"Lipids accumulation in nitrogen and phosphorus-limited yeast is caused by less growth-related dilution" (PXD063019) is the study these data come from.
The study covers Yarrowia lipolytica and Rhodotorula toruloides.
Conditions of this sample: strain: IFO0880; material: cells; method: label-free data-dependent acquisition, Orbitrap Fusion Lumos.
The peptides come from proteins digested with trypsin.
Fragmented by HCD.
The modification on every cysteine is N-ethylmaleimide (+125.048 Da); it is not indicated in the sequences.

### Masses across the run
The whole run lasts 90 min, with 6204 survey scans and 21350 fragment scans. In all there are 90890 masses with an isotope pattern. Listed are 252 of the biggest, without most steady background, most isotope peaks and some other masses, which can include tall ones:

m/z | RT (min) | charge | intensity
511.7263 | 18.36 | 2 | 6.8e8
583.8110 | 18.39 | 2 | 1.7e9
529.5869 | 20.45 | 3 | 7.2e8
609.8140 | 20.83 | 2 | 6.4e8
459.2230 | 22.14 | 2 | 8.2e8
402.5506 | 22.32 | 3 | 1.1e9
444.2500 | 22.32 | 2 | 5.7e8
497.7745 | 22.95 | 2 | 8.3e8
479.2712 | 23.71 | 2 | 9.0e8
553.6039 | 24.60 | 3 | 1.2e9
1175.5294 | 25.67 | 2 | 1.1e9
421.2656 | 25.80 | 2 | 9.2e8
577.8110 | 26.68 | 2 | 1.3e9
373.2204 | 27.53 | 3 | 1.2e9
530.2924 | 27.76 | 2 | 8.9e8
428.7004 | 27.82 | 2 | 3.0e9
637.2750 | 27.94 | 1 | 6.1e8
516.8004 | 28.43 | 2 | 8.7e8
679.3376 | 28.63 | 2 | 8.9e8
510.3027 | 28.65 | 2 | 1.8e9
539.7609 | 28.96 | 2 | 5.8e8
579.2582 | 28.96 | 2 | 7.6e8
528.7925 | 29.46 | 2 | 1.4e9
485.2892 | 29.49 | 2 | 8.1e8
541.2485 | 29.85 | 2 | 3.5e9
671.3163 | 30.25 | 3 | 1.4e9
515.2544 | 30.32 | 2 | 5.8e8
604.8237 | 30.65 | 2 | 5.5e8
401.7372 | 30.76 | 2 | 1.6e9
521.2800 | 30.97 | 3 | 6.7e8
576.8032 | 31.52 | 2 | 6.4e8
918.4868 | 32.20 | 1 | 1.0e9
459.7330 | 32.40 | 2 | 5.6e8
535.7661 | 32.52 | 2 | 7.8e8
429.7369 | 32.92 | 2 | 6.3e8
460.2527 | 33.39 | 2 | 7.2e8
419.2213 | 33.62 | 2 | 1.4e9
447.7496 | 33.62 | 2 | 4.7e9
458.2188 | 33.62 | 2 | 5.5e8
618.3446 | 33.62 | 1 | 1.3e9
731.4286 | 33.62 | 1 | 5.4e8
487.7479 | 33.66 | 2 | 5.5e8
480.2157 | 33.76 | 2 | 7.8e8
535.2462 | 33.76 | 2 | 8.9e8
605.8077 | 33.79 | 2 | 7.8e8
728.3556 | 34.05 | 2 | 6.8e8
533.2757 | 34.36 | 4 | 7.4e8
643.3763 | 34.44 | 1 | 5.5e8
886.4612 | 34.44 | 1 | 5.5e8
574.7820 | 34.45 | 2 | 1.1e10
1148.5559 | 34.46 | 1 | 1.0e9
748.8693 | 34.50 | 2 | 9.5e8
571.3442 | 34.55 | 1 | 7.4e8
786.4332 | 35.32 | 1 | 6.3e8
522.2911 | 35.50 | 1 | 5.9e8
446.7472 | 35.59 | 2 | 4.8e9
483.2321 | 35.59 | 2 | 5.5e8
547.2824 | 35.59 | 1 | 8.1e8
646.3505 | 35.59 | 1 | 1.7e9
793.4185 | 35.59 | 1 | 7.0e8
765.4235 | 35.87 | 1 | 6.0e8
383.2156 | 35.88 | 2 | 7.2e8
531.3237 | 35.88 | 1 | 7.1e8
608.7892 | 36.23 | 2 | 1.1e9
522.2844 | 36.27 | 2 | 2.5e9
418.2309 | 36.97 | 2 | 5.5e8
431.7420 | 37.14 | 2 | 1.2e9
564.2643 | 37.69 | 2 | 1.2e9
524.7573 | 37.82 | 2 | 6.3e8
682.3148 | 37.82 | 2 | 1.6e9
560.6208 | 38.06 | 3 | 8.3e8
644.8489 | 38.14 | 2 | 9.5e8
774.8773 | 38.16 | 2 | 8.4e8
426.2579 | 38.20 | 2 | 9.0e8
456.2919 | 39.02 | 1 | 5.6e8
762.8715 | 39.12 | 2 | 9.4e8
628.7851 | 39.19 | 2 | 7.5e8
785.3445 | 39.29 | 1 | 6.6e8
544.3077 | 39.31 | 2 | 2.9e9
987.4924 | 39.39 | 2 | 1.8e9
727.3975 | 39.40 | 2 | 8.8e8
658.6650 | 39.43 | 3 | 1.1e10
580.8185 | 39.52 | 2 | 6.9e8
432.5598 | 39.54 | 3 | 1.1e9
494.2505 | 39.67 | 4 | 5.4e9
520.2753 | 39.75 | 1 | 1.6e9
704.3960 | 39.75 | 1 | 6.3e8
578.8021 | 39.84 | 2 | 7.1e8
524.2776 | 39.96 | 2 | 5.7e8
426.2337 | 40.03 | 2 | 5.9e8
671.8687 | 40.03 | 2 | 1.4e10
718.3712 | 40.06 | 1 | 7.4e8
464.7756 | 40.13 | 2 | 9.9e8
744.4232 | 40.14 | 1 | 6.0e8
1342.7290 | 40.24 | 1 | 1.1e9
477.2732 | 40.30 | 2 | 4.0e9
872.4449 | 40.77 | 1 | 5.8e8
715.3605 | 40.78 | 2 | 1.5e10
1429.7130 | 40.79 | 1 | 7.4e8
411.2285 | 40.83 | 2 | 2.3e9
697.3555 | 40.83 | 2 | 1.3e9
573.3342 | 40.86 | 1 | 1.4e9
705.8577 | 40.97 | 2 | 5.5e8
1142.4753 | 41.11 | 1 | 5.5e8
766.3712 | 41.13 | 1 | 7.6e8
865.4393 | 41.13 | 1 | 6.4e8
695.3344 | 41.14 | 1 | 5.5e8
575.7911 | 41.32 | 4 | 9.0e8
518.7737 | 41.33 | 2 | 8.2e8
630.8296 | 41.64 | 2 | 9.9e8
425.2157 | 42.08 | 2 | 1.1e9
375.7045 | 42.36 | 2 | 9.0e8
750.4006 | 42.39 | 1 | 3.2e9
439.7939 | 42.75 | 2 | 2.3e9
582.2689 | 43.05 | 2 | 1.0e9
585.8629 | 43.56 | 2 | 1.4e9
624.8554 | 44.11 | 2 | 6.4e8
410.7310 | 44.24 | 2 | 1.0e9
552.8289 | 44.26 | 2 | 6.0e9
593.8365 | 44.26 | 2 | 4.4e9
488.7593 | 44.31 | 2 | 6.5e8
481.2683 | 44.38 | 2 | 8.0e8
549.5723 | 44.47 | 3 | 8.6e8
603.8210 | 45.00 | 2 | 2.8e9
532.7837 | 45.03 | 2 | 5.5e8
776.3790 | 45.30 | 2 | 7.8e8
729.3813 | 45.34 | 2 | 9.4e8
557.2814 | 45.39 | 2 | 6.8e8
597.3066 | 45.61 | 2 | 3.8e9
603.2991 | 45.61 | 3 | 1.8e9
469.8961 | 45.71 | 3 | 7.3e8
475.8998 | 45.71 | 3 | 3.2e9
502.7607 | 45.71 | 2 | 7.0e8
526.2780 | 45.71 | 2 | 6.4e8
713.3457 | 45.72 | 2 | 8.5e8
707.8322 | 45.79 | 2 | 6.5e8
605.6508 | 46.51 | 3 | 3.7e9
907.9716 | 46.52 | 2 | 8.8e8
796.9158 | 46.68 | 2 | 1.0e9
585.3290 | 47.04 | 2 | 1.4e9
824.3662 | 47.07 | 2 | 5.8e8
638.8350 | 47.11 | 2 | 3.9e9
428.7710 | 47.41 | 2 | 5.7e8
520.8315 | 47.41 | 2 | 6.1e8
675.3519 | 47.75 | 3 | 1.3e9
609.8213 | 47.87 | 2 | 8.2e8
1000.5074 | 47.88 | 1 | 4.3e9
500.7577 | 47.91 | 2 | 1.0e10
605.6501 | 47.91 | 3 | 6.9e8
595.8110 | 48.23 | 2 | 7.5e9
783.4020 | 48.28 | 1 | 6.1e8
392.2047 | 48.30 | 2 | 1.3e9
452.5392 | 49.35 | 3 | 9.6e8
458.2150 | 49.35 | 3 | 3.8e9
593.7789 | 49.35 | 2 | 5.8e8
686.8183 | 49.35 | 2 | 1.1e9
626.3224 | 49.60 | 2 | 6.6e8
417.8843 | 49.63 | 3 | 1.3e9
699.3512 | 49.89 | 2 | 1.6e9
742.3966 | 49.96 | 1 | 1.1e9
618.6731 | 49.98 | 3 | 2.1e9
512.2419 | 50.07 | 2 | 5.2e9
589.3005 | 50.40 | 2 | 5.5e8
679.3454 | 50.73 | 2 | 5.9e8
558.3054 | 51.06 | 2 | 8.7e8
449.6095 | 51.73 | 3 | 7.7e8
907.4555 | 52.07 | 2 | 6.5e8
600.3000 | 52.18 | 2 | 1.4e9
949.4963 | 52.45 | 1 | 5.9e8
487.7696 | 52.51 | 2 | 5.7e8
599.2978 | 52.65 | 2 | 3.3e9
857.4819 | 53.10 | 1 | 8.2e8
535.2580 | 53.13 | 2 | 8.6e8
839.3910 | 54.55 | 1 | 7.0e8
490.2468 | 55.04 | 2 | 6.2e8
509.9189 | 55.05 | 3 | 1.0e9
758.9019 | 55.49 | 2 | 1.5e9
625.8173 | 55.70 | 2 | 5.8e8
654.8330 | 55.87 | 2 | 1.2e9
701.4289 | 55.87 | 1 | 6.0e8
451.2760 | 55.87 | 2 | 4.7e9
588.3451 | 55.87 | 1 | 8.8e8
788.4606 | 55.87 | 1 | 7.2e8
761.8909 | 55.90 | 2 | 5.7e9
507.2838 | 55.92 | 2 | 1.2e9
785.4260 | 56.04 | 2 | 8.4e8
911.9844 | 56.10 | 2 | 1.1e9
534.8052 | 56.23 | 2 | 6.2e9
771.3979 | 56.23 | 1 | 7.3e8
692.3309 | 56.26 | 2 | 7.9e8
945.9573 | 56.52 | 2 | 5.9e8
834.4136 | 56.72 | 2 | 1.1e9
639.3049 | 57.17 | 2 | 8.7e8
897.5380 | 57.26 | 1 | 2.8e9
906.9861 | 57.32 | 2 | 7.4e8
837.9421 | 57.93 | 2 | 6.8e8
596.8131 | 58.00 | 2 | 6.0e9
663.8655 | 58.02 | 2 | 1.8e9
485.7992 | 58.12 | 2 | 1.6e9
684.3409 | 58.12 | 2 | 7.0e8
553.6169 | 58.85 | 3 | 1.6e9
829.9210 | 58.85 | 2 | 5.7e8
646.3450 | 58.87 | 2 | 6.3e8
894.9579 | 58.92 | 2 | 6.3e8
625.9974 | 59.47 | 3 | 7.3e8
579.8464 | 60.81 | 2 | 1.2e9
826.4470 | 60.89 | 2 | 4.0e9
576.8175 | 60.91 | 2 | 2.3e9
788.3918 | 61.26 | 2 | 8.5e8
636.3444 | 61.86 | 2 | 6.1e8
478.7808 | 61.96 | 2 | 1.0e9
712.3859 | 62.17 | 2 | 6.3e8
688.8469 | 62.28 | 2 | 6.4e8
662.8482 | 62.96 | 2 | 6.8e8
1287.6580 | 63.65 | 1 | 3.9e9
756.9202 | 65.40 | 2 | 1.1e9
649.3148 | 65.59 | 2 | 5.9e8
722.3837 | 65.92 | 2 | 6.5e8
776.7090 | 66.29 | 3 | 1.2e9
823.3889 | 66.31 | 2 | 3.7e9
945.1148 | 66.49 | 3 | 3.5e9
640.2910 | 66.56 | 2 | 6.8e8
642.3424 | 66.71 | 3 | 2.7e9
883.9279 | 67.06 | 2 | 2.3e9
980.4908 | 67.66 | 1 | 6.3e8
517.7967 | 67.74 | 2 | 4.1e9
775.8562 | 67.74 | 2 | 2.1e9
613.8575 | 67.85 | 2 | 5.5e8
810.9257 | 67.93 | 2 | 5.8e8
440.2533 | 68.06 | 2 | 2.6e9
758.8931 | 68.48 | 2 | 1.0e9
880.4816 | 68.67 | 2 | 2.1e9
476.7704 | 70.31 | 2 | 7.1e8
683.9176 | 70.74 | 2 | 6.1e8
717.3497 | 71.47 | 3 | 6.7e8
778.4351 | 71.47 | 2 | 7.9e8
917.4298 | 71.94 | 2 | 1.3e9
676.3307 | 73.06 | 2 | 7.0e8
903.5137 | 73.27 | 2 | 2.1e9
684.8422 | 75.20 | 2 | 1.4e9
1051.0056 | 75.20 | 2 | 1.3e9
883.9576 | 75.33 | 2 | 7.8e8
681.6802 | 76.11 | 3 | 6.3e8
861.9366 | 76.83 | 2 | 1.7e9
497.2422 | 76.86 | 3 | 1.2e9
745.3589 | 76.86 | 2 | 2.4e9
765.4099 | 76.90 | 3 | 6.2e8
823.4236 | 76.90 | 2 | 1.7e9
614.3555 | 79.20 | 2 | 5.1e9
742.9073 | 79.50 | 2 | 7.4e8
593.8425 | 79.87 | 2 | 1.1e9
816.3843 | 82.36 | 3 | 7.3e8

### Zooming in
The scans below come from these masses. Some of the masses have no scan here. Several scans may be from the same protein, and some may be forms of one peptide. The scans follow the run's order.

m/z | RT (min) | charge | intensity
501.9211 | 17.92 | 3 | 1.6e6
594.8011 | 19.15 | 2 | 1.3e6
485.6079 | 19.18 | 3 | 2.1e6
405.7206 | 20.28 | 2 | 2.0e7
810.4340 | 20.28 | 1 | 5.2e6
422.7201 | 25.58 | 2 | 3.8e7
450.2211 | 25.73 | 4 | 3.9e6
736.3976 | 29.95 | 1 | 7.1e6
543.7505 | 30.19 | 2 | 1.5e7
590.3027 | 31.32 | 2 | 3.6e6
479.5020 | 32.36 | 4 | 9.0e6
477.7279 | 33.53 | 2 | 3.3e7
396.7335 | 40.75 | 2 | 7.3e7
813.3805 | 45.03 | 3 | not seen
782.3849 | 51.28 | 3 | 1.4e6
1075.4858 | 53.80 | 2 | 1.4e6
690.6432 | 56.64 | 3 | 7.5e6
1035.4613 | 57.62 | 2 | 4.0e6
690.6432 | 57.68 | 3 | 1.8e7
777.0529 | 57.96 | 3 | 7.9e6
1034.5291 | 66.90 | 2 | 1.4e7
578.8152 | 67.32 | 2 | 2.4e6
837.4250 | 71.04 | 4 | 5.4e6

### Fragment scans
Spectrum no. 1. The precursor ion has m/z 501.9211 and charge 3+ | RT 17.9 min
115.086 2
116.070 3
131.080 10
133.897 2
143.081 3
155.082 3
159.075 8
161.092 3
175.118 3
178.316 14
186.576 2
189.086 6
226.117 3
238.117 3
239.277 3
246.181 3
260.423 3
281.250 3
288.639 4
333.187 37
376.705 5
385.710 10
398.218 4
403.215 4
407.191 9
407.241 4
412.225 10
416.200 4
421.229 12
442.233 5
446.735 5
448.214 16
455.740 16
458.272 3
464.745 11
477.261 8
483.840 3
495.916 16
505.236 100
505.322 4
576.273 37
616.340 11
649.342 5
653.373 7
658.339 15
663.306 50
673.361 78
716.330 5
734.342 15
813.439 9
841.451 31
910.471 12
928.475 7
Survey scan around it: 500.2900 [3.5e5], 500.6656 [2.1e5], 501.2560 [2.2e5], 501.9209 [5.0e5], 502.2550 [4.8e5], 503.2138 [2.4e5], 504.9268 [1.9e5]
Explained peaks: 131.08 [internal SA-CO], 155.08 [internal GP], 159.08 [internal SA], 161.09 [a2+], 175.12 [y1+], 189.09 [b2+], 226.12 [internal AGP], 288.64 [y6++], 333.19 [y3+], 376.71 [b8-H2O++], 385.71 [b8++], 407.19 [y9-H2O++], 412.23 [b9-H2O++], 416.20 [y9++], 421.23 [b9++], 448.21 [y4+], 455.74 [b10-H2O++], 458.27 [b4+], 464.75 [b10++], 495.92 [precursor-H2O+++], 505.24 [y5+], 576.27 [y6+], 616.34 [b6+], 658.34 [y14++], 663.31 [y7+], 673.36 [b7+], 716.33 [y8-H2O+], 734.34 [y8+], 841.45 [b9+], 910.47 [b10-H2O+], 928.48 [b10+]
Match: STLRSAGPASAGN[+0.9840]SAR
Confidence in the match: very high
Other possibilities: -
Protein: Eukaryotic translation initiation factor 3 subunit E (FGENESH: predicted gene_5.312, A0A0K3CI66)

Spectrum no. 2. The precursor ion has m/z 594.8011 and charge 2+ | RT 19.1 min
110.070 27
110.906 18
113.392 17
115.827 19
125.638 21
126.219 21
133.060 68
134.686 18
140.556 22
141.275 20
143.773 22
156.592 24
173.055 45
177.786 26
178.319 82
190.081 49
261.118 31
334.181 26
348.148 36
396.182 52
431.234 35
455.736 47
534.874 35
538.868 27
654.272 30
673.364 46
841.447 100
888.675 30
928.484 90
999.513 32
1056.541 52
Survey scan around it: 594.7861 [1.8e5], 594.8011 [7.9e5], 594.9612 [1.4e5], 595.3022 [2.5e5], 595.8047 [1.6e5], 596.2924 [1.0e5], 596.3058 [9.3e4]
Compared with scan 1, the neutral mass is about 315.15 Da lighter. Shared peaks include scan 1's b7+, b9+ and b10+. Moved by the same mass: scan 1's y4+ to 133.06 (y1+ here), y5+ to 190.08 (y2+ here), y6+ to 261.12 (y3+ here), y7+ to 348.15 (y4+ here).
Explained peaks: 133.06 [y1+], 173.06 [y2-NH3+], 190.08 [y2+], 261.12 [y3+], 348.15 [y4+], 455.74 [b10-H2O++], 673.36 [b7+], 841.45 [b9+], 928.48 [b10+], 999.51 [b11+], 1056.54 [b12+]
Match: STLRSAGPASAGN
Confidence in the match: high
Other possibilities: -
Protein: Eukaryotic translation initiation factor 3 subunit E (FGENESH: predicted gene_5.312, A0A0K3CI66)

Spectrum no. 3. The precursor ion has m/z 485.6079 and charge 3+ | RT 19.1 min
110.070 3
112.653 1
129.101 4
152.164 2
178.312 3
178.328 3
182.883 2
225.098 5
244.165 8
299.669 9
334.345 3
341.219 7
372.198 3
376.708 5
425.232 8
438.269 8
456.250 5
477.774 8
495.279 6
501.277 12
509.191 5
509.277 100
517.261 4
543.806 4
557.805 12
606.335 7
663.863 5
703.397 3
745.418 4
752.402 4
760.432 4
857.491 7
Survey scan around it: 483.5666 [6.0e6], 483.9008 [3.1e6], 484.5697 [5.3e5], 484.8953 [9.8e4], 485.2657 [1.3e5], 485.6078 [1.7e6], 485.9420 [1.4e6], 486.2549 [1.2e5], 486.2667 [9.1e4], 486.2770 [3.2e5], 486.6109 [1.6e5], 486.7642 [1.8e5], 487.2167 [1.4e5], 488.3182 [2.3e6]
Explained peaks: 129.10 [y1-H2O+], 244.17 [y2+], 299.67 [b5++], 341.22 [y3+], 376.71 [b7++], 425.23 [b8++], 438.27 [y4+], 477.77 [y10++], 501.28 [b4+], 509.28 [b10++], 557.81 [b11++], 606.34 [b12++], 752.40 [b7+], 760.43 [y8+], 857.49 [y9+]
Match: RESKPPGPPAPPPK
Confidence in the match: very high
Other possibilities: -
Protein: Eukaryotic translation initiation factor 3 subunit E (FGENESH: predicted gene_5.312, A0A0K3CI66)

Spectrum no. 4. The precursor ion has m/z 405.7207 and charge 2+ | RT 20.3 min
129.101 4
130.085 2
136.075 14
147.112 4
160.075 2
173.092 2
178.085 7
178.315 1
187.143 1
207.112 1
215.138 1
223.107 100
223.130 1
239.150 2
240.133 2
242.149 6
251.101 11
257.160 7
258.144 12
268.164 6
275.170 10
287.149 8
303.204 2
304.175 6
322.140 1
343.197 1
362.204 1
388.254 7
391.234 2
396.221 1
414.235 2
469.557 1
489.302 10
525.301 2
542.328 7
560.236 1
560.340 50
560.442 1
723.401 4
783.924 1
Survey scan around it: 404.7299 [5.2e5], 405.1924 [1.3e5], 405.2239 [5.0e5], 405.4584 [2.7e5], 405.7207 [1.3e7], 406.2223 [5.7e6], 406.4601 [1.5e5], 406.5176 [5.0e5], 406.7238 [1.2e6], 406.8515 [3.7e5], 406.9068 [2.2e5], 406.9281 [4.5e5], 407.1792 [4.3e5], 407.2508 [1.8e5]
Explained peaks: 129.10 [y1-H2O+], 130.09 [y1-NH3+], 136.08 [Y immonium], 147.11 [y1+], 173.09 [internal AT], 187.14 [internal TI-CO], 215.14 [internal TI], 223.11 [a2+], 242.15 [internal IQ], 251.10 [b2+], 257.16 [y2-H2O+], 258.14 [y2-NH3+], 275.17 [y2+], 322.14 [b3+], 343.20 [internal TIQ], 362.20 [y6++], 388.25 [y3+], 414.24 [internal ATIQ], 489.30 [y4+], 542.33 [y5-H2O+], 560.34 [y5+], 723.40 [y6+]
Match: SYATIQK
Confidence in the match: very high
Other possibilities: -
Protein: glucan 1,3-beta-glucosidase (RHTO0S_10e06942g, A0A061BE37)

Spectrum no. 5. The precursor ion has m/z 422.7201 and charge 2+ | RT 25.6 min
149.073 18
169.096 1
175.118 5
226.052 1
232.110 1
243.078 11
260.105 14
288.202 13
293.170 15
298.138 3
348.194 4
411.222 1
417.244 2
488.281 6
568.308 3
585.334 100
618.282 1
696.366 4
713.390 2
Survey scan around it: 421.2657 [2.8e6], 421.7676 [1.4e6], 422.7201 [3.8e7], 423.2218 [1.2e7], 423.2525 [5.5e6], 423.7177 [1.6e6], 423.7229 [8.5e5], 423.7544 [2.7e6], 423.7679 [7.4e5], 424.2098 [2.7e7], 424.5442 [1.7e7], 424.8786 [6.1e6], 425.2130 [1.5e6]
Explained peaks: 169.10 [internal PA], 175.12 [y1+], 232.11 [a2+], 243.08 [b2-NH3+], 260.11 [b2+], 288.20 [y2+], 293.17 [y5++], 298.14 [internal PAE], 348.19 [y6-H2O++], 411.22 [internal PAEI], 417.24 [y3+], 488.28 [y4+], 568.31 [y5-NH3+], 585.33 [y5+], 696.37 [y6-NH3+], 713.39 [y6+]
Match: MQPAEIR
Confidence in the match: very high
Other possibilities: -
Protein: Eukaryotic translation initiation factor 3 subunit E (FGENESH: predicted gene_5.312, A0A0K3CI66)

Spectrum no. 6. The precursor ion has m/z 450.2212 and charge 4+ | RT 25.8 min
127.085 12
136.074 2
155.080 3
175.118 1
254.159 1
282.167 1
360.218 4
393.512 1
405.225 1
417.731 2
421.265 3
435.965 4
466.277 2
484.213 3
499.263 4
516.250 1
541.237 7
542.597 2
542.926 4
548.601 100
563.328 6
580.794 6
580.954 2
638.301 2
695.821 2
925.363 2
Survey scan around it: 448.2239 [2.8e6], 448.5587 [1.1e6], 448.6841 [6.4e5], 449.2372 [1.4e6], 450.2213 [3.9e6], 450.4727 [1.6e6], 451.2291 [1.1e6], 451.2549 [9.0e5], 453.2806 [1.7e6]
Explained peaks: 127.09 [a2+], 136.07 [Y immonium], 155.08 [b2+], 175.12 [y1+], 254.16 [y2-H2O+], 282.17 [y5++], 360.22 [y6++], 417.73 [y7++], 435.97 [y14++++], 466.28 [y4+], 484.21 [internal PRDD], 499.26 [y8++], 516.25 [y12+++], 548.60 [y13+++], 563.33 [y5+], 580.79 [y9++], 580.95 [y14+++], 695.82 [y11++]
Match: GPPRDDYYDRPPPPR
Confidence in the match: very high
Other possibilities: -
Protein: Eukaryotic translation initiation factor 3 subunit E (FGENESH: predicted gene_5.312, A0A0K3CI66)

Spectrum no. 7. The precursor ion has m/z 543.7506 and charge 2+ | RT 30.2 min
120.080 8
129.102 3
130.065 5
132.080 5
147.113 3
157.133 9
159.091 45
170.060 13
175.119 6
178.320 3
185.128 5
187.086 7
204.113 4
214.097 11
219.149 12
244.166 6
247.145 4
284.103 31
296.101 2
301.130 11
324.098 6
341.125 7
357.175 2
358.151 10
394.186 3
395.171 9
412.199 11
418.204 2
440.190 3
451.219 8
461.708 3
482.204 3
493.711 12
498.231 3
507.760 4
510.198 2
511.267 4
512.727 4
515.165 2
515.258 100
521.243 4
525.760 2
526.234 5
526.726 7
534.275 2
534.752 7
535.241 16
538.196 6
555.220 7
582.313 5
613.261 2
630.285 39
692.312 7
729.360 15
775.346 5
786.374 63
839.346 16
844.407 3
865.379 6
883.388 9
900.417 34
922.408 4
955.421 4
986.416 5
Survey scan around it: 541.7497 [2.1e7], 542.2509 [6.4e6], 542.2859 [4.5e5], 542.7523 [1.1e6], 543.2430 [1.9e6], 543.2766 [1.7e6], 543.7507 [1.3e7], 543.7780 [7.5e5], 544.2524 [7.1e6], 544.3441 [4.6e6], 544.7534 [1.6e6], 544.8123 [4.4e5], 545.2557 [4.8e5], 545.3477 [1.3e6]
Explained peaks: 159.09 [W immonium], 175.12 [y1+], 284.10 [b2-NH3+], 301.13 [b2+], 341.13 [b3-NH3+], 358.15 [b3+], 418.20 [y3+], 440.19 [b4-NH3+], 498.23 [y4-NH3+], 515.26 [y4+], 534.75 [precursor-H2O++], 535.24 [precursor-NH3++], 555.22 [b5-NH3+], 613.26 [y5-NH3+], 630.29 [y5+], 729.36 [y6+], 786.37 [y7+], 883.39 [y8-NH3+], 900.42 [y8+]
Match: WNGVDPNER
Confidence in the match: very high
Other possibilities: -
Protein: Ribokinase-like protein (AAT19DRAFT_14946, A0A2T0A992)

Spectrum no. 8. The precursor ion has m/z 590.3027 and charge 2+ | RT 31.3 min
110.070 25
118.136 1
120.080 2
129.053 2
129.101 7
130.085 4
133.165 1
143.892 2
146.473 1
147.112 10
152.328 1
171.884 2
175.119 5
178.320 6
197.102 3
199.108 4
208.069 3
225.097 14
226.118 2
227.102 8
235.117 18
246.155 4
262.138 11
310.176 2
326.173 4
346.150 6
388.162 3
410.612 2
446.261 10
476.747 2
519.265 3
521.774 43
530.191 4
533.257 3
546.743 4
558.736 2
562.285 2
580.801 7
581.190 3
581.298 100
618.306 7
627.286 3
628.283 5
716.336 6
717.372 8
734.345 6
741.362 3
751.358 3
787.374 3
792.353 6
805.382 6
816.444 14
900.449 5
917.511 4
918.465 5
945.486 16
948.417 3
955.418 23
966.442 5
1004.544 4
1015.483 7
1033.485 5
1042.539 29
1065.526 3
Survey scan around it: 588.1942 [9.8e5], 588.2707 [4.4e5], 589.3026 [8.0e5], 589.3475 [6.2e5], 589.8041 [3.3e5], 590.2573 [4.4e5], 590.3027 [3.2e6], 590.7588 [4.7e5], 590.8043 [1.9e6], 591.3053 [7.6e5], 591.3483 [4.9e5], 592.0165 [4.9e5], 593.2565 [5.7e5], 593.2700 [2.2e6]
Explained peaks: 110.07 [H immonium], 129.10 [y1-H2O+], 130.09 [y1-NH3+], 147.11 [y1+], 199.11 [internal PE-CO], 227.10 [internal PE], 235.12 [b2+], 262.14 [y2+], 326.17 [internal PEV], 346.15 [b3-H2O+], 446.26 [y4+], 521.77 [y10++], 581.30 [precursor-H2O++], 618.31 [y6+], 716.34 [b7-H2O+], 717.37 [y7+], 734.35 [b7+], 787.37 [b8-H2O+], 805.38 [b8+], 816.44 [y8+], 900.45 [b9-H2O+], 918.47 [b9+], 945.49 [y9+], 1015.48 [b10-H2O+], 1033.49 [b10+], 1042.54 [y10+]
Match: HPEVVGDALDK
Confidence in the match: very high
Other possibilities: -
Protein: Eukaryotic translation initiation factor 3 subunit E (FGENESH: predicted gene_5.312, A0A0K3CI66)

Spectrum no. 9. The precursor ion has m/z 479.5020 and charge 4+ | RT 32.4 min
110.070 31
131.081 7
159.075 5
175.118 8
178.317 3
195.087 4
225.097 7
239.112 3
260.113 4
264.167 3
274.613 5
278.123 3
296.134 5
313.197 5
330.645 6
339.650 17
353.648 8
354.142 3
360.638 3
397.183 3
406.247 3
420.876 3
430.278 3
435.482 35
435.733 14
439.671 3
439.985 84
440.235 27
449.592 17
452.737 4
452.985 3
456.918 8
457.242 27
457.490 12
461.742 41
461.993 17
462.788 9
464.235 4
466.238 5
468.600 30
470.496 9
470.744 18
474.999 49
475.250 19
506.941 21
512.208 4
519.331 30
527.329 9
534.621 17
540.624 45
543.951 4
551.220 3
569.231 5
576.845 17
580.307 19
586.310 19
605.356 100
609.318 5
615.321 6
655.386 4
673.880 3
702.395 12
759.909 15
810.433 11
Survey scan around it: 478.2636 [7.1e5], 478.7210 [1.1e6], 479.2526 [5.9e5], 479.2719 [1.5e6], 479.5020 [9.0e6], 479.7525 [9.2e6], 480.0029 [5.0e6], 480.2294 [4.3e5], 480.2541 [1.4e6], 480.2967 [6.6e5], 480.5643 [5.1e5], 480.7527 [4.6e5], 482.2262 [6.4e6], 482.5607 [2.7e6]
Explained peaks: 110.07 [H immonium], 131.08 [a2+], 159.08 [b2+], 175.12 [y1+], 195.09 [internal GH], 225.10 [internal SH], 239.11 [internal HT], 264.17 [y5++], 278.12 [b3-H2O+], 296.13 [b3+], 353.65 [b7++], 354.14 [internal HTN[+0.9840]], 397.18 [b4+], 406.25 [y7++], 420.88 [b12+++], 430.28 [y4+], 439.67 [b9++], 439.99 [y16++++], 440.24 [y16++++ M+1], 449.59 [y12+++], 461.74 [y17++++], 461.99 [y17++++ M+1], 462.79 [y8++], 468.60 [y13+++], 475.00 [precursor-H2O++++], 475.25 [precursor-NH3++++], 506.94 [y14+++], 512.21 [b5+], 519.33 [y9++], 527.33 [y5+], 540.62 [y15+++], 551.22 [b6-H2O+], 569.23 [b6+], 576.85 [y10++], 586.31 [y16+++], 605.36 [y11++], 615.32 [y17+++], 655.39 [y6+], 673.88 [y12++], 702.40 [y13++], 759.91 [y14++], 810.43 [y15++]
Match: ASHTN[+0.9840]GHGDLLRQPGVVR
Confidence in the match: very high
Other possibilities: -
Protein: histone deacetylase (FGENESH: predicted gene_8.468, A0A0K3CJC1)

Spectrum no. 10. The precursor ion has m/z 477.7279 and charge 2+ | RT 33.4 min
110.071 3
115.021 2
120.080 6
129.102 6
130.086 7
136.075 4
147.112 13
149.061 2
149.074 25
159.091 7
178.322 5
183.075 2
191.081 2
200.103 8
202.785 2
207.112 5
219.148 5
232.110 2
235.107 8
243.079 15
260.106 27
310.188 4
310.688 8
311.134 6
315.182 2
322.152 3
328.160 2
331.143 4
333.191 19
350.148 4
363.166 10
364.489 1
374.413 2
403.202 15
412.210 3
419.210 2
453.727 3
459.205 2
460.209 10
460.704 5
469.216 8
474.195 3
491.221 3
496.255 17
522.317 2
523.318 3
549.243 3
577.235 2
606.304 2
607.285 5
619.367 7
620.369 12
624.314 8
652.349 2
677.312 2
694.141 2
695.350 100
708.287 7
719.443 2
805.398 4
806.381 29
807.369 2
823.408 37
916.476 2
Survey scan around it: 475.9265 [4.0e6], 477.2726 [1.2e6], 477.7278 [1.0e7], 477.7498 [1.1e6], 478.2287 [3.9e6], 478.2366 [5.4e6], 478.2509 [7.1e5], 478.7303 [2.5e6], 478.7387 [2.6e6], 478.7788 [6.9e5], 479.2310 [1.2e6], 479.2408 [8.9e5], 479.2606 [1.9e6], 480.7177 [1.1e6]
Explained peaks: 129.10 [y1-H2O+], 130.09 [y1-NH3+], 136.08 [Y immonium], 147.11 [y1+], 159.09 [W immonium], 200.10 [internal QA], 232.11 [a2+], 243.08 [b2-NH3+], 260.11 [b2+], 315.18 [y2-H2O+], 322.15 [internal YW-CO], 328.16 [internal QAQ], 331.14 [b3+], 333.19 [y2+], 350.15 [internal YW], 363.17 [internal AQY], 412.21 [y6++], 459.21 [b4+], 469.22 [precursor-NH3++], 491.22 [internal QAQY], 496.26 [y3+], 549.24 [internal AQYW], 606.30 [y4-H2O+], 607.29 [y4-NH3+], 624.31 [y4+], 695.35 [y5+], 806.38 [y6-NH3+], 823.41 [y6+]
Match: MQAQYWK
Confidence in the match: very high
Other possibilities: -
Protein: histone deacetylase (FGENESH: predicted gene_8.468, A0A0K3CJC1)

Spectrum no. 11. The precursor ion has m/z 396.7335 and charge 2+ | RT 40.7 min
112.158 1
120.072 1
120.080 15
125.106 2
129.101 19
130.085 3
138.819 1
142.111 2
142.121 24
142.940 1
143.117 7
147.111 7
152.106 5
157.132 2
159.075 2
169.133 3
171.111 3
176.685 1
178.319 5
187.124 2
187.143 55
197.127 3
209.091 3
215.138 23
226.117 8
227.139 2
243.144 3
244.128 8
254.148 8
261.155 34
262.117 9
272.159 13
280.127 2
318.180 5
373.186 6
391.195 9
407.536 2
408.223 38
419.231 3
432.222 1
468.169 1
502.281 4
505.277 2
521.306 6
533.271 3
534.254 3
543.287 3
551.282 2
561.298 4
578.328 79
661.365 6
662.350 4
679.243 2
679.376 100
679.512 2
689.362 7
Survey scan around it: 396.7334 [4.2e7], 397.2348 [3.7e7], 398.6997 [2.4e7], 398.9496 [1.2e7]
Explained peaks: 120.08 [F immonium], 129.10 [y1-H2O+], 130.09 [y1-NH3+], 143.12 [internal GI-CO], 147.11 [y1+], 159.08 [internal TG], 171.11 [internal GI], 187.14 [a2+], 197.13 [b2-H2O+], 215.14 [b2+], 243.14 [y2-H2O+], 244.13 [y2-NH3+], 254.15 [b3-H2O+], 261.16 [y2+], 262.12 [internal FN], 272.16 [b3+], 318.18 [internal GIF], 391.20 [y3-NH3+], 408.22 [y3+], 432.22 [internal GIFN], 521.31 [y4+], 561.30 [y5-NH3+], 578.33 [y5+], 661.37 [y6-H2O+], 662.35 [y6-NH3+], 679.38 [y6+]
Match: ITGIFNK
Confidence in the match: very high
Other possibilities: -
Protein: histone deacetylase (FGENESH: predicted gene_8.468, A0A0K3CJC1)

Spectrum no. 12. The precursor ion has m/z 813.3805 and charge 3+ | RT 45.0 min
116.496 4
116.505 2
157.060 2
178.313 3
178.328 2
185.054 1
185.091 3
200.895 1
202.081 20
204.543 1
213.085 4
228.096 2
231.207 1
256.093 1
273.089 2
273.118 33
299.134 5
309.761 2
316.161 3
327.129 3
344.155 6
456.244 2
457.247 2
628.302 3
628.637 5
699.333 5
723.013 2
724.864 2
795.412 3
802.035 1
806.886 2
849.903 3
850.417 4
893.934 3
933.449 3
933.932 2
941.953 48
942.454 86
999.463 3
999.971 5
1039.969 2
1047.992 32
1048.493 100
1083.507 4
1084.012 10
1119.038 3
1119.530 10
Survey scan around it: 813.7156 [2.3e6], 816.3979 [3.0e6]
Explained peaks: 185.05 [b2-NH3+], 202.08 [b2+], 256.09 [b3-NH3+], 273.12 [b3+], 299.13 [internal SPN], 316.16 [a4+], 327.13 [b4-NH3+], 344.16 [b4+], 724.86 [y13++], 849.90 [y15++], 933.45 [y17-NH3++], 941.95 [y17++], 942.45 [y17++ M+1], 999.46 [y18++], 999.97 [y18++ M+1], 1047.99 [y19++], 1083.51 [y20++], 1119.04 [y21++]
Match: SNAAPDPSSYSIAAYGQESPNRR
Confidence in the match: high
Other possibilities: -
Protein: SAC domain-containing protein (FGENESH: predicted gene_9.310, A0A0K3CJI7)

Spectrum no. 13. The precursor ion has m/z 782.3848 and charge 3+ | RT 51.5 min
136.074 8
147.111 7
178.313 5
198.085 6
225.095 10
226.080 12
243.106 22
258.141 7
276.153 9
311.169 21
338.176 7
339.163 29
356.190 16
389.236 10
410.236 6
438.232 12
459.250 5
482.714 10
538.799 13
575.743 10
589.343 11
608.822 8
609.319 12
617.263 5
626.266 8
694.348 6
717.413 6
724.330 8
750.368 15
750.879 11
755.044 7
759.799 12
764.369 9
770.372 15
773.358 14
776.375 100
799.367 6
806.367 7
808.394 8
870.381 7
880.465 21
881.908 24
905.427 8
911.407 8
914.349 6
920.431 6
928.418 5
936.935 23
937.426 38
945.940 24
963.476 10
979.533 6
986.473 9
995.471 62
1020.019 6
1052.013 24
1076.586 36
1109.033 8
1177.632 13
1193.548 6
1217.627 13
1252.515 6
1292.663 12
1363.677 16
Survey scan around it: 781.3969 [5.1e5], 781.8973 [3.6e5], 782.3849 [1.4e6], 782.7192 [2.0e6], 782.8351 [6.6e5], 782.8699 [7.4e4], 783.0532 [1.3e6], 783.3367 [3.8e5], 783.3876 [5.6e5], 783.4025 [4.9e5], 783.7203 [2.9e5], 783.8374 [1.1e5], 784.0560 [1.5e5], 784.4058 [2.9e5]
Explained peaks: 136.07 [Y immonium], 147.11 [y1+], 225.10 [b2-H2O+], 226.08 [b2-NH3+], 243.11 [b2+], 258.14 [y2-H2O+], 276.15 [y2+], 338.18 [b3-H2O+], 339.16 [b3-NH3+], 356.19 [b3+], 389.24 [y3+], 438.23 [b4-NH3+], 482.71 [b8-H2O++], 538.80 [y9++], 575.74 [b10-H2O++], 589.34 [y5+], 626.27 [b11-H2O++], 717.41 [y6+], 724.33 [b13-H2O++], 750.88 [y13++], 776.38 [precursor-H2O+++], 808.39 [y14++], 870.38 [b15-NH3++], 880.47 [y7+], 881.91 [y15++], 936.94 [y16-H2O++], 937.43 [y16-NH3++], 945.94 [y16++], 963.48 [y17-CH4SO++], 979.53 [y8+], 986.47 [y17-H2O++], 995.47 [y17++], 1020.02 [y18-CH4SO++], 1052.01 [y18++], 1076.59 [y9+], 1109.03 [y19++], 1177.63 [y10+], 1252.52 [b11-NH3+], 1292.66 [y11+]
Match: QNIVQM[+15.9949]N[+0.9840]HADTPVYQTVIEK
Confidence in the match: very high
Other possibilities: -
Protein: Eukaryotic translation initiation factor 3 subunit E (FGENESH: predicted gene_5.312, A0A0K3CI66)

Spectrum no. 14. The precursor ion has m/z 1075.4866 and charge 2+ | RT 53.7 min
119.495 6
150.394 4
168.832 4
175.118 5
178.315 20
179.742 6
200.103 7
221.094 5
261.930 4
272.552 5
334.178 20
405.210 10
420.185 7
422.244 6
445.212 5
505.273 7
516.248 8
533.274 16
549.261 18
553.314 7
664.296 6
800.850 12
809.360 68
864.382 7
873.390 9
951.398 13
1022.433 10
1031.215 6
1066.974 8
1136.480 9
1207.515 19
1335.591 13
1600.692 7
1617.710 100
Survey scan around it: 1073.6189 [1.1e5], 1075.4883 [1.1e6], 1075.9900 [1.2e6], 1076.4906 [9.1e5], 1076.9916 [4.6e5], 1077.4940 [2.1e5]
Explained peaks: 175.12 [y1+], 200.10 [internal AQ], 221.09 [b2+], 334.18 [b3+], 405.21 [b4+], 516.25 [b5-NH3+], 533.27 [b5+], 549.26 [y4+], 664.30 [y5+], 800.85 [y15-NH3++], 809.36 [y15++], 864.38 [y16-H2O++], 873.39 [y16++], 951.40 [y8+], 1022.43 [y9+], 1066.97 [precursor-NH3++], 1136.48 [y10+], 1207.52 [y11+], 1335.59 [y12+], 1600.69 [y15-NH3+], 1617.71 [y15+]
Match: YGIAQPGQQANATGEDGWMR
Confidence in the match: very high
Other possibilities: -
Protein: Mediator of RNA polymerase II transcription subunit 14 (FGENESH: predicted gene_3.513, A0A0K3CG79)

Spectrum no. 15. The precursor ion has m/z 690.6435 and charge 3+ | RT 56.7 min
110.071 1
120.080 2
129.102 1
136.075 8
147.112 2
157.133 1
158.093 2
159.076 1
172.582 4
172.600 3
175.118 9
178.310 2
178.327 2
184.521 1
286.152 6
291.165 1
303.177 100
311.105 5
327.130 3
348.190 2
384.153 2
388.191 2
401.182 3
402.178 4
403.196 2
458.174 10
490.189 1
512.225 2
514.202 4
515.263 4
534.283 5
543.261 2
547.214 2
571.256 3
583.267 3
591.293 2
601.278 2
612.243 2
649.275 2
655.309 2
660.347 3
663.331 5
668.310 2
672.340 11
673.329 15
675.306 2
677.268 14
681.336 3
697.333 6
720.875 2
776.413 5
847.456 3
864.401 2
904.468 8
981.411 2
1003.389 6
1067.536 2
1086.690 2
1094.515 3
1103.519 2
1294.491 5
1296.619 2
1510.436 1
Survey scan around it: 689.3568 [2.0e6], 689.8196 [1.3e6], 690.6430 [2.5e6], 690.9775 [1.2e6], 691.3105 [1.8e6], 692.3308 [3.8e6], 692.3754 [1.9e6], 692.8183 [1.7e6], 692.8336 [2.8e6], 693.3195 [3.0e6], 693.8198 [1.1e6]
Explained peaks: 110.07 [H immonium], 120.08 [F immonium], 129.10 [y1-H2O+], 136.08 [Y immonium], 147.11 [y1+], 291.17 [y3+], 327.13 [internal PGGD], 348.19 [y4+], 490.19 [internal PGGDY], 514.20 [b5+], 534.28 [y6+], 547.21 [internal PGGDYG], 583.27 [y12-NH3++], 612.24 [b12++], 649.28 [a6+], 663.33 [y7+], 677.27 [b6+], 697.33 [y15++], 776.41 [y8+], 847.46 [y9+], 904.47 [y10+], 1003.39 [b10+], 1067.54 [y11+], 1294.49 [b13+], 1296.62 [y14+]
Match: HGN[+0.9840]GFYPGGDYGALESVGSGK
Confidence in the match: high
Other possibilities: -
Protein: histone deacetylase (FGENESH: predicted gene_8.468, A0A0K3CJC1)

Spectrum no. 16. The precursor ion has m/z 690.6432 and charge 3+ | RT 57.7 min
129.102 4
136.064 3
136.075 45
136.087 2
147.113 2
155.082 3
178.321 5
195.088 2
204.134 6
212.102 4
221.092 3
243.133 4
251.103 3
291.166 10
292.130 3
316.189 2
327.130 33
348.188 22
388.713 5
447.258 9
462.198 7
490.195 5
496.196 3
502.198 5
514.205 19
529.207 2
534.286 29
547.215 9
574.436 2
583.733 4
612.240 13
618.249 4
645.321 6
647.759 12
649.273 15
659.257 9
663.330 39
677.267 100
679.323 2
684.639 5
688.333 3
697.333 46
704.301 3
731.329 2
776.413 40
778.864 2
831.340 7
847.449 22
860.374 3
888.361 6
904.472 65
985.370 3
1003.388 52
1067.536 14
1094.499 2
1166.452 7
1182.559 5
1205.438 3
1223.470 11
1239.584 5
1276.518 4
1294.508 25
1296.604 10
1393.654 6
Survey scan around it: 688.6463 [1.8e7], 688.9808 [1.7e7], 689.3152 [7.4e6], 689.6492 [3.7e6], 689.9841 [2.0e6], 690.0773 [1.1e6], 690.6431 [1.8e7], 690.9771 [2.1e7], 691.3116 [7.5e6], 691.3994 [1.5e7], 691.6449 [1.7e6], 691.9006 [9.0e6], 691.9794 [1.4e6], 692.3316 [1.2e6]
Same precursor as scan 15. Recurring here: that scan's y6+, y7+, y8+, y9+, y10+, y11+, y14+ and y15++.
Explained peaks: 129.10 [y1-H2O+], 136.08 [Y immonium], 147.11 [y1+], 155.08 [internal PG], 195.09 [b2+], 204.13 [y2+], 212.10 [internal PGG], 221.09 [internal YG], 243.13 [internal LE], 291.17 [y3+], 292.13 [internal YGA], 327.13 [internal PGGD], 348.19 [y4+], 388.71 [y8++], 447.26 [y5+], 490.20 [internal PGGDY], 496.20 [b5-H2O+], 502.20 [b10++], 514.21 [b5+], 534.29 [y6+], 547.22 [internal PGGDYG], 583.73 [b11++], 612.24 [b12++], 645.32 [y7-H2O+], 647.76 [b13++], 649.27 [a6+], 659.26 [b6-H2O+], 663.33 [y7+], 677.27 [b6+], 684.64 [precursor-H2O+++], 688.33 [y15-H2O++], 697.33 [y15++], 704.30 [b14++], 776.41 [y8+], 778.86 [y16++], 831.34 [b8+], 847.45 [y9+], 888.36 [b9+], 904.47 [y10+], 985.37 [b10-H2O+], 1003.39 [b10+], 1067.54 [y11+], 1166.45 [b11+], 1182.56 [y12+], 1223.47 [b12+], 1239.58 [y13+], 1294.51 [b13+], 1296.60 [y14+], 1393.65 [y15+]
Match: HGN[+0.9840]GFYPGGDYGALESVGSGK
Confidence in the match: high
Other possibilities: -
Protein: histone deacetylase (FGENESH: predicted gene_8.468, A0A0K3CJC1)

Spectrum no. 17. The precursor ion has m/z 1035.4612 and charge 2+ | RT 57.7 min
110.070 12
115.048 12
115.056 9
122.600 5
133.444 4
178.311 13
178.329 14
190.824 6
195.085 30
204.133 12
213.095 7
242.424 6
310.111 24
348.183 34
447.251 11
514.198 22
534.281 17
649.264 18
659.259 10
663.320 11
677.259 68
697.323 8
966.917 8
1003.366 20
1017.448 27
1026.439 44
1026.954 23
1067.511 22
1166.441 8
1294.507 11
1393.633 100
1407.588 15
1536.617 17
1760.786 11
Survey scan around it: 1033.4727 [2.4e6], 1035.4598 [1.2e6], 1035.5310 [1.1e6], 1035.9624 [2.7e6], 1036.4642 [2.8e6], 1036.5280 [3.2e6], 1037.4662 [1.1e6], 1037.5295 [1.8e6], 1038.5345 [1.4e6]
Same neutral mass as scan 16, in a different charge state and at about the same time. Recurring here: scan 16's b13+, y2+, y4+, y5+, y6+, y7+, y15+ and y15++.
Explained peaks: 110.07 [H immonium], 115.05 [internal GG], 195.09 [b2+], 204.13 [y2+], 310.11 [b3+], 348.18 [y4+], 447.25 [y5+], 514.20 [b5+], 534.28 [y6+], 649.26 [a6+], 663.32 [y7+], 677.26 [b6+], 697.32 [y15++], 966.92 [y20++], 1003.37 [b10+], 1026.44 [precursor-H2O++], 1067.51 [y11+], 1166.44 [b11+], 1294.51 [b13+], 1393.63 [y15+], 1407.59 [b14+], 1536.62 [b15+], 1760.79 [y18+]
Match: HGN[+0.9840]GFYPGGDYGALESVGSGK
Confidence in the match: very high
Other possibilities: -
Protein: histone deacetylase (FGENESH: predicted gene_8.468, A0A0K3CJC1)

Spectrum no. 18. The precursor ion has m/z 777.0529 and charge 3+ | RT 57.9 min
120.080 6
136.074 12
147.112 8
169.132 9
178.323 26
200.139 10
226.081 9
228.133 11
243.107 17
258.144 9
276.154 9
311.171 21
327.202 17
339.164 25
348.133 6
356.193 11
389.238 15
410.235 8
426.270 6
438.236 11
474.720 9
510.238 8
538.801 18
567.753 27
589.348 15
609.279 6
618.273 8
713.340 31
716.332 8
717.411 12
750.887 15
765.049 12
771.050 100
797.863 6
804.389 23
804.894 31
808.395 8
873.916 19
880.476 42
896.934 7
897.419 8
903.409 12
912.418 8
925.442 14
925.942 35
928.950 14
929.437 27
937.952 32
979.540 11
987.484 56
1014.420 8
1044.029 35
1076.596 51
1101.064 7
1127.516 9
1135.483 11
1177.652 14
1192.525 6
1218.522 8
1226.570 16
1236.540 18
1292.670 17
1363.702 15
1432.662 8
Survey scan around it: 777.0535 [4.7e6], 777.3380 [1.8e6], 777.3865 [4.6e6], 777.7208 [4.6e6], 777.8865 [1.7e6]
Relative to scan 13, this peptide measures about 16.00 Da lighter. Recurring here: scan 13's y7+, y8+, y9+, y9++, y10+, y11+, y13++ and y14++. Shifted by that mass, divided by the ion's charge: that scan's y15++ to 873.92, y16++ to 937.95, y17++ to 987.48, y18++ to 1044.03.
Explained peaks: 136.07 [Y immonium], 147.11 [y1+], 200.14 [internal NI-CO], 226.08 [b2-NH3+], 228.13 [internal NI], 243.11 [b2+], 258.14 [y2-H2O+], 276.15 [y2+], 327.20 [internal NIV], 339.16 [b3-NH3+], 356.19 [b3+], 389.24 [y3+], 438.24 [b4-NH3+], 474.72 [b8-H2O++], 510.24 [b9-H2O++], 538.80 [y9++], 567.75 [b10-H2O++], 589.35 [y5+], 618.27 [b11-H2O++], 716.33 [b13-H2O++], 717.41 [y6+], 750.89 [y13++], 771.05 [precursor-H2O+++], 797.86 [b14-H2O++], 808.40 [y14++], 873.92 [y15++], 880.48 [y7+], 912.42 [b16-H2O++], 928.95 [y16-H2O++], 929.44 [y16-NH3++], 937.95 [y16++], 979.54 [y8+], 987.48 [y17++], 1044.03 [y18++], 1076.60 [y9+], 1135.48 [b10-NH3+], 1177.65 [y10+], 1236.54 [b11-NH3+], 1292.67 [y11+], 1363.70 [y12+], 1432.66 [b13-NH3+]
Match: QNIVQMN[+0.9840]HADTPVYQTVIEK
Confidence in the match: very high
Other possibilities: -
Protein: Eukaryotic translation initiation factor 3 subunit E (FGENESH: predicted gene_5.312, A0A0K3CI66)

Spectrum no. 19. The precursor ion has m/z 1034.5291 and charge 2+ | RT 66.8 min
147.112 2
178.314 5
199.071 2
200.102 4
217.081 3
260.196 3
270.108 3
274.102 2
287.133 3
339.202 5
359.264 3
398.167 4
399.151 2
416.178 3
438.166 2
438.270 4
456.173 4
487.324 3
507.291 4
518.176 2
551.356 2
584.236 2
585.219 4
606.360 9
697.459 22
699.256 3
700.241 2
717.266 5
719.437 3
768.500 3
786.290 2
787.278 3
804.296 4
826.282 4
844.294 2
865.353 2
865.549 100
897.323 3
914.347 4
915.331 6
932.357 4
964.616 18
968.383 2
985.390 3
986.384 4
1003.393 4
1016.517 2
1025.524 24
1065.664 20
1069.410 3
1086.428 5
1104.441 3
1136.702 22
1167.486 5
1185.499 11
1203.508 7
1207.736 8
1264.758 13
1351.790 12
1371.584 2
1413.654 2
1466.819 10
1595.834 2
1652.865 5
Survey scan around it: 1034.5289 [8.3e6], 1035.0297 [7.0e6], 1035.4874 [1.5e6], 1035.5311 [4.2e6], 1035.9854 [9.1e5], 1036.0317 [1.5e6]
Explained peaks: 147.11 [y1+], 199.07 [internal SE-H2O], 200.10 [b2+], 217.08 [internal SE], 260.20 [y2+], 270.11 [b3-NH3+], 274.10 [internal SEG], 287.13 [b3+], 339.20 [internal PLQ], 359.26 [y3+], 398.17 [b4-H2O+], 399.15 [b4-NH3+], 416.18 [b4+], 438.27 [internal PLQV], 456.17 [b5-NH3+], 487.32 [y4+], 507.29 [internal PAPLQ], 551.36 [internal PLQVI], 585.22 [b6-NH3+], 606.36 [internal PAPLQV], 697.46 [y6+], 699.26 [b7-H2O+], 700.24 [b7-NH3+], 717.27 [b7+], 768.50 [y7+], 786.29 [b8-H2O+], 787.28 [b8-NH3+], 804.30 [b8+], 844.29 [b9-NH3+], 865.55 [y8+], 914.35 [b10-H2O+], 915.33 [b10-NH3+], 932.36 [b10+], 964.62 [y9+], 985.39 [b11-H2O+], 1003.39 [b11+], 1025.52 [precursor-H2O++], 1065.66 [y10+], 1086.43 [b12-H2O+], 1104.44 [b12+], 1136.70 [y11+], 1185.50 [b13-H2O+], 1203.51 [b13+], 1207.74 [y12+], 1264.76 [y13+], 1351.79 [y14+], 1466.82 [y15+], 1652.87 [y17+]
Match: QASEGEDSGAATVPAPLQVIK
Confidence in the match: very high
Other possibilities: -
Protein: Eukaryotic translation initiation factor 3 subunit E (FGENESH: predicted gene_5.312, A0A0K3CI66)

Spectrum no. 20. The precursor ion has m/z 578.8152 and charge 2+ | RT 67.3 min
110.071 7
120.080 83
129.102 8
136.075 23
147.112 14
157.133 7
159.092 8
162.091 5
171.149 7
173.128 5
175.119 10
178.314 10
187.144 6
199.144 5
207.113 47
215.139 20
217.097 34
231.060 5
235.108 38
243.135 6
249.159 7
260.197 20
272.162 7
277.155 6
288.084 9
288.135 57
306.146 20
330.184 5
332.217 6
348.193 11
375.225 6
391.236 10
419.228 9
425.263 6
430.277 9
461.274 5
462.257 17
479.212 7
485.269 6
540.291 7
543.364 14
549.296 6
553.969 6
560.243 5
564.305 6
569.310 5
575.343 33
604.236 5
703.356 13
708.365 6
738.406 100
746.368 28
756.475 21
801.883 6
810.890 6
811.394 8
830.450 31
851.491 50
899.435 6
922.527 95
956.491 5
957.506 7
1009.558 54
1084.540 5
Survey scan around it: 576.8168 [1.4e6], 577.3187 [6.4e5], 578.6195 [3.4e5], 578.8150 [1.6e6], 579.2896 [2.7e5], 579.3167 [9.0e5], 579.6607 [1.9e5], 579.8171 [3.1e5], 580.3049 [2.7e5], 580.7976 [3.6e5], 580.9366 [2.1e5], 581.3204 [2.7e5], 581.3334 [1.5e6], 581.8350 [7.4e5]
Explained peaks: 120.08 [F immonium], 129.10 [y1-H2O+], 136.08 [Y immonium], 147.11 [y1+], 207.11 [a2+], 217.10 [b2-H2O+], 235.11 [b2+], 249.16 [internal LY-CO], 260.20 [y2+], 272.16 [internal SAL], 277.16 [internal LY], 288.14 [b3-H2O+], 306.15 [b3+], 348.19 [internal ALY], 375.23 [y3+], 391.24 [a4+], 419.23 [b4+], 461.27 [internal ALYL], 462.26 [y4+], 479.21 [internal YLSD], 575.34 [y5+], 738.41 [y6+], 851.49 [y7+], 922.53 [y8+], 1009.56 [y9+]
Match: FSALYLSDIK
Confidence in the match: very high
Other possibilities: -
Protein: BY PROTMAP: gi|472581341|gb|EMS19080.1| tubulin folding cofactor C [Rhodosporidium toruloides NP11] gi|647395474|emb|CDR36914.1| RHTO0S02e08460g1_1 [Rhodosporidium toruloides] (FGENESH: predicted gene_8.222, A0A0K3CMU9)

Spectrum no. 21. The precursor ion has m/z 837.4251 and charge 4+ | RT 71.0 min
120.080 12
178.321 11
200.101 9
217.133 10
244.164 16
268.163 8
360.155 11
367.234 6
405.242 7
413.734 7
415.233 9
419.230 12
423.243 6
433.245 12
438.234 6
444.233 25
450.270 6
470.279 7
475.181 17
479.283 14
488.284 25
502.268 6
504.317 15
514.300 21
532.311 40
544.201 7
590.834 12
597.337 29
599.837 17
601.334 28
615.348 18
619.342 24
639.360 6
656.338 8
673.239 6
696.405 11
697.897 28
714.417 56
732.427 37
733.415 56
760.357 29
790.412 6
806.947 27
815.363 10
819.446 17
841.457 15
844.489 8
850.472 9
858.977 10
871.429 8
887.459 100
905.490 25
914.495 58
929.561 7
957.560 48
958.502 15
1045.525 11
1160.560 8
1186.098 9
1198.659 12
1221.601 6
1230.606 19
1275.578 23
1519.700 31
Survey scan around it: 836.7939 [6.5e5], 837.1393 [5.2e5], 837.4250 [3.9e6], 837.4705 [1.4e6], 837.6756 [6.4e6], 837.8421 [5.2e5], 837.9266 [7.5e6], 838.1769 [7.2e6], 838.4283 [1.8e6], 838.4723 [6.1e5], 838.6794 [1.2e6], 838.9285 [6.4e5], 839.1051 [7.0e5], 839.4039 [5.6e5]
Explained peaks: 120.08 [F immonium], 244.16 [y2+], 268.16 [internal IPG], 360.16 [internal PFD], 413.73 [b8-H2O++], 415.23 [internal PVAF], 438.23 [internal PGSPV], 444.23 [y8++], 470.28 [b9-H2O++], 475.18 [internal PFDD], 479.28 [b9++], 488.28 [y4+], 502.27 [internal PVAFS], 590.83 [b12-H2O++], 599.84 [b12++], 639.36 [b13-H2O++], 697.90 [b14++], 733.42 [b15++], 760.36 [y14++], 790.41 [y7+], 806.95 [b16++], 841.46 [b17-H2O++], 844.49 [b8+], 850.47 [b17++], 887.46 [y8+], 905.49 [b18-H2O++], 914.50 [b18++], 929.56 [a9+], 957.56 [b9+], 958.50 [y9+], 1045.53 [y10+], 1160.56 [y11+], 1186.10 [b23-H2O++], 1198.66 [b12+], 1221.60 [b24-H2O++], 1230.61 [b24++], 1275.58 [y12+], 1519.70 [y14+]
Match: PAHRPLATIPGSPVAFSQPFDDSAPSSQPFPK
Confidence in the match: very high
Other possibilities: -
Protein: BY PROTMAP: gi|472583441|gb|EMS21074.1| putative glucose receptor Git3 [Rhodosporidium toruloides NP11] gi|647396801|emb|CDR39361.1| RHTO0S04e04324g1_1 [Rhodosporidium toruloides] (FGENESH: predicted gene_9.181, A0A0K3CGY3)

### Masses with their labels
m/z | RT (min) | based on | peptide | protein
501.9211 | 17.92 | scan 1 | STLRSAGPASAGN[+0.9840]SAR | Eukaryotic translation initiation factor 3 subunit E (A0A0K3CI66)
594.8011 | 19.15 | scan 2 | STLRSAGPASAGN | Eukaryotic translation initiation factor 3 subunit E (A0A0K3CI66)
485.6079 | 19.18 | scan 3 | RESKPPGPPAPPPK | Eukaryotic translation initiation factor 3 subunit E (A0A0K3CI66)
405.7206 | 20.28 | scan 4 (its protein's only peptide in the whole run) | SYATIQK | glucan 1,3-beta-glucosidase (A0A061BE37) (rests on one peptide)
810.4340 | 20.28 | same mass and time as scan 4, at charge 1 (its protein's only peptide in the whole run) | SYATIQK | glucan 1,3-beta-glucosidase (A0A061BE37) (rests on one peptide)
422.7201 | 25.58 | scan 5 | MQPAEIR | Eukaryotic translation initiation factor 3 subunit E (A0A0K3CI66)
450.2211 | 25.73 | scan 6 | GPPRDDYYDRPPPPR | Eukaryotic translation initiation factor 3 subunit E (A0A0K3CI66)
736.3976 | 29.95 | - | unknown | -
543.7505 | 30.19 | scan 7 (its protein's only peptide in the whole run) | WNGVDPNER | Ribokinase-like protein (A0A2T0A992) (rests on one peptide)
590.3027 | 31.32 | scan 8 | HPEVVGDALDK | Eukaryotic translation initiation factor 3 subunit E (A0A0K3CI66)
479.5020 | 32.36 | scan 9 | ASHTN[+0.9840]GHGDLLRQPGVVR | histone deacetylase (A0A0K3CJC1)
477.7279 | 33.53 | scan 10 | MQAQYWK | histone deacetylase (A0A0K3CJC1)
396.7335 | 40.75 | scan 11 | ITGIFNK | histone deacetylase (A0A0K3CJC1)
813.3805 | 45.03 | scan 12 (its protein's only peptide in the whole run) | SNAAPDPSSYSIAAYGQESPNRR | SAC domain-containing protein (A0A0K3CJI7) (rests on one peptide)
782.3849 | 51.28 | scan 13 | QNIVQM[+15.9949]N[+0.9840]HADTPVYQTVIEK | Eukaryotic translation initiation factor 3 subunit E (A0A0K3CI66)
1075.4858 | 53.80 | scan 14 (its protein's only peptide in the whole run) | YGIAQPGQQANATGEDGWMR | Mediator of RNA polymerase II transcription subunit 14 (A0A0K3CG79) (rests on one peptide)
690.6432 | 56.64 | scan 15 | HGN[+0.9840]GFYPGGDYGALESVGSGK | histone deacetylase (A0A0K3CJC1)
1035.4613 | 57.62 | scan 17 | HGN[+0.9840]GFYPGGDYGALESVGSGK | histone deacetylase (A0A0K3CJC1)
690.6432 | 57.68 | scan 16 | HGN[+0.9840]GFYPGGDYGALESVGSGK | histone deacetylase (A0A0K3CJC1)
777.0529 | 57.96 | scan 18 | QNIVQMN[+0.9840]HADTPVYQTVIEK | Eukaryotic translation initiation factor 3 subunit E (A0A0K3CI66)
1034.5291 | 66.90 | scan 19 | QASEGEDSGAATVPAPLQVIK | Eukaryotic translation initiation factor 3 subunit E (A0A0K3CI66)
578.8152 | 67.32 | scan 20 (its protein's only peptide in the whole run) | FSALYLSDIK | BY PROTMAP: gi|472581341|gb|EMS19080.1| tubulin folding cofactor C [Rhodosporidium toruloides NP11] gi|647395474|emb|CDR36914.1| RHTO0S02e08460g1_1 [Rhodosporidium toruloides] (A0A0K3CMU9) (rests on one peptide)
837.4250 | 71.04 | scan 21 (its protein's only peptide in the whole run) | PAHRPLATIPGSPVAFSQPFDDSAPSSQPFPK | BY PROTMAP: gi|472583441|gb|EMS21074.1| putative glucose receptor Git3 [Rhodosporidium toruloides NP11] gi|647396801|emb|CDR39361.1| RHTO0S04e04324g1_1 [Rhodosporidium toruloides] (A0A0K3CGY3) (rests on one peptide)

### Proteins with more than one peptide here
- Scans 1, 2, 3, 5, 6, 8, 13, 18 and 19: 8 peptides of Eukaryotic translation initiation factor 3 subunit E (FGENESH: predicted gene_5.312, A0A0K3CI66). These scans cover residues 91-105, 301-321, 498-504, 663-673, 730-743, 1071-1086 and 1206-1225 of its 1306 residues.
- Scans 9, 10, 11, 15, 16 and 17: 4 peptides of histone deacetylase (FGENESH: predicted gene_8.468, A0A0K3CJC1). These scans cover residues 142-159, 212-218, 393-413 and 544-550 of its 881 residues.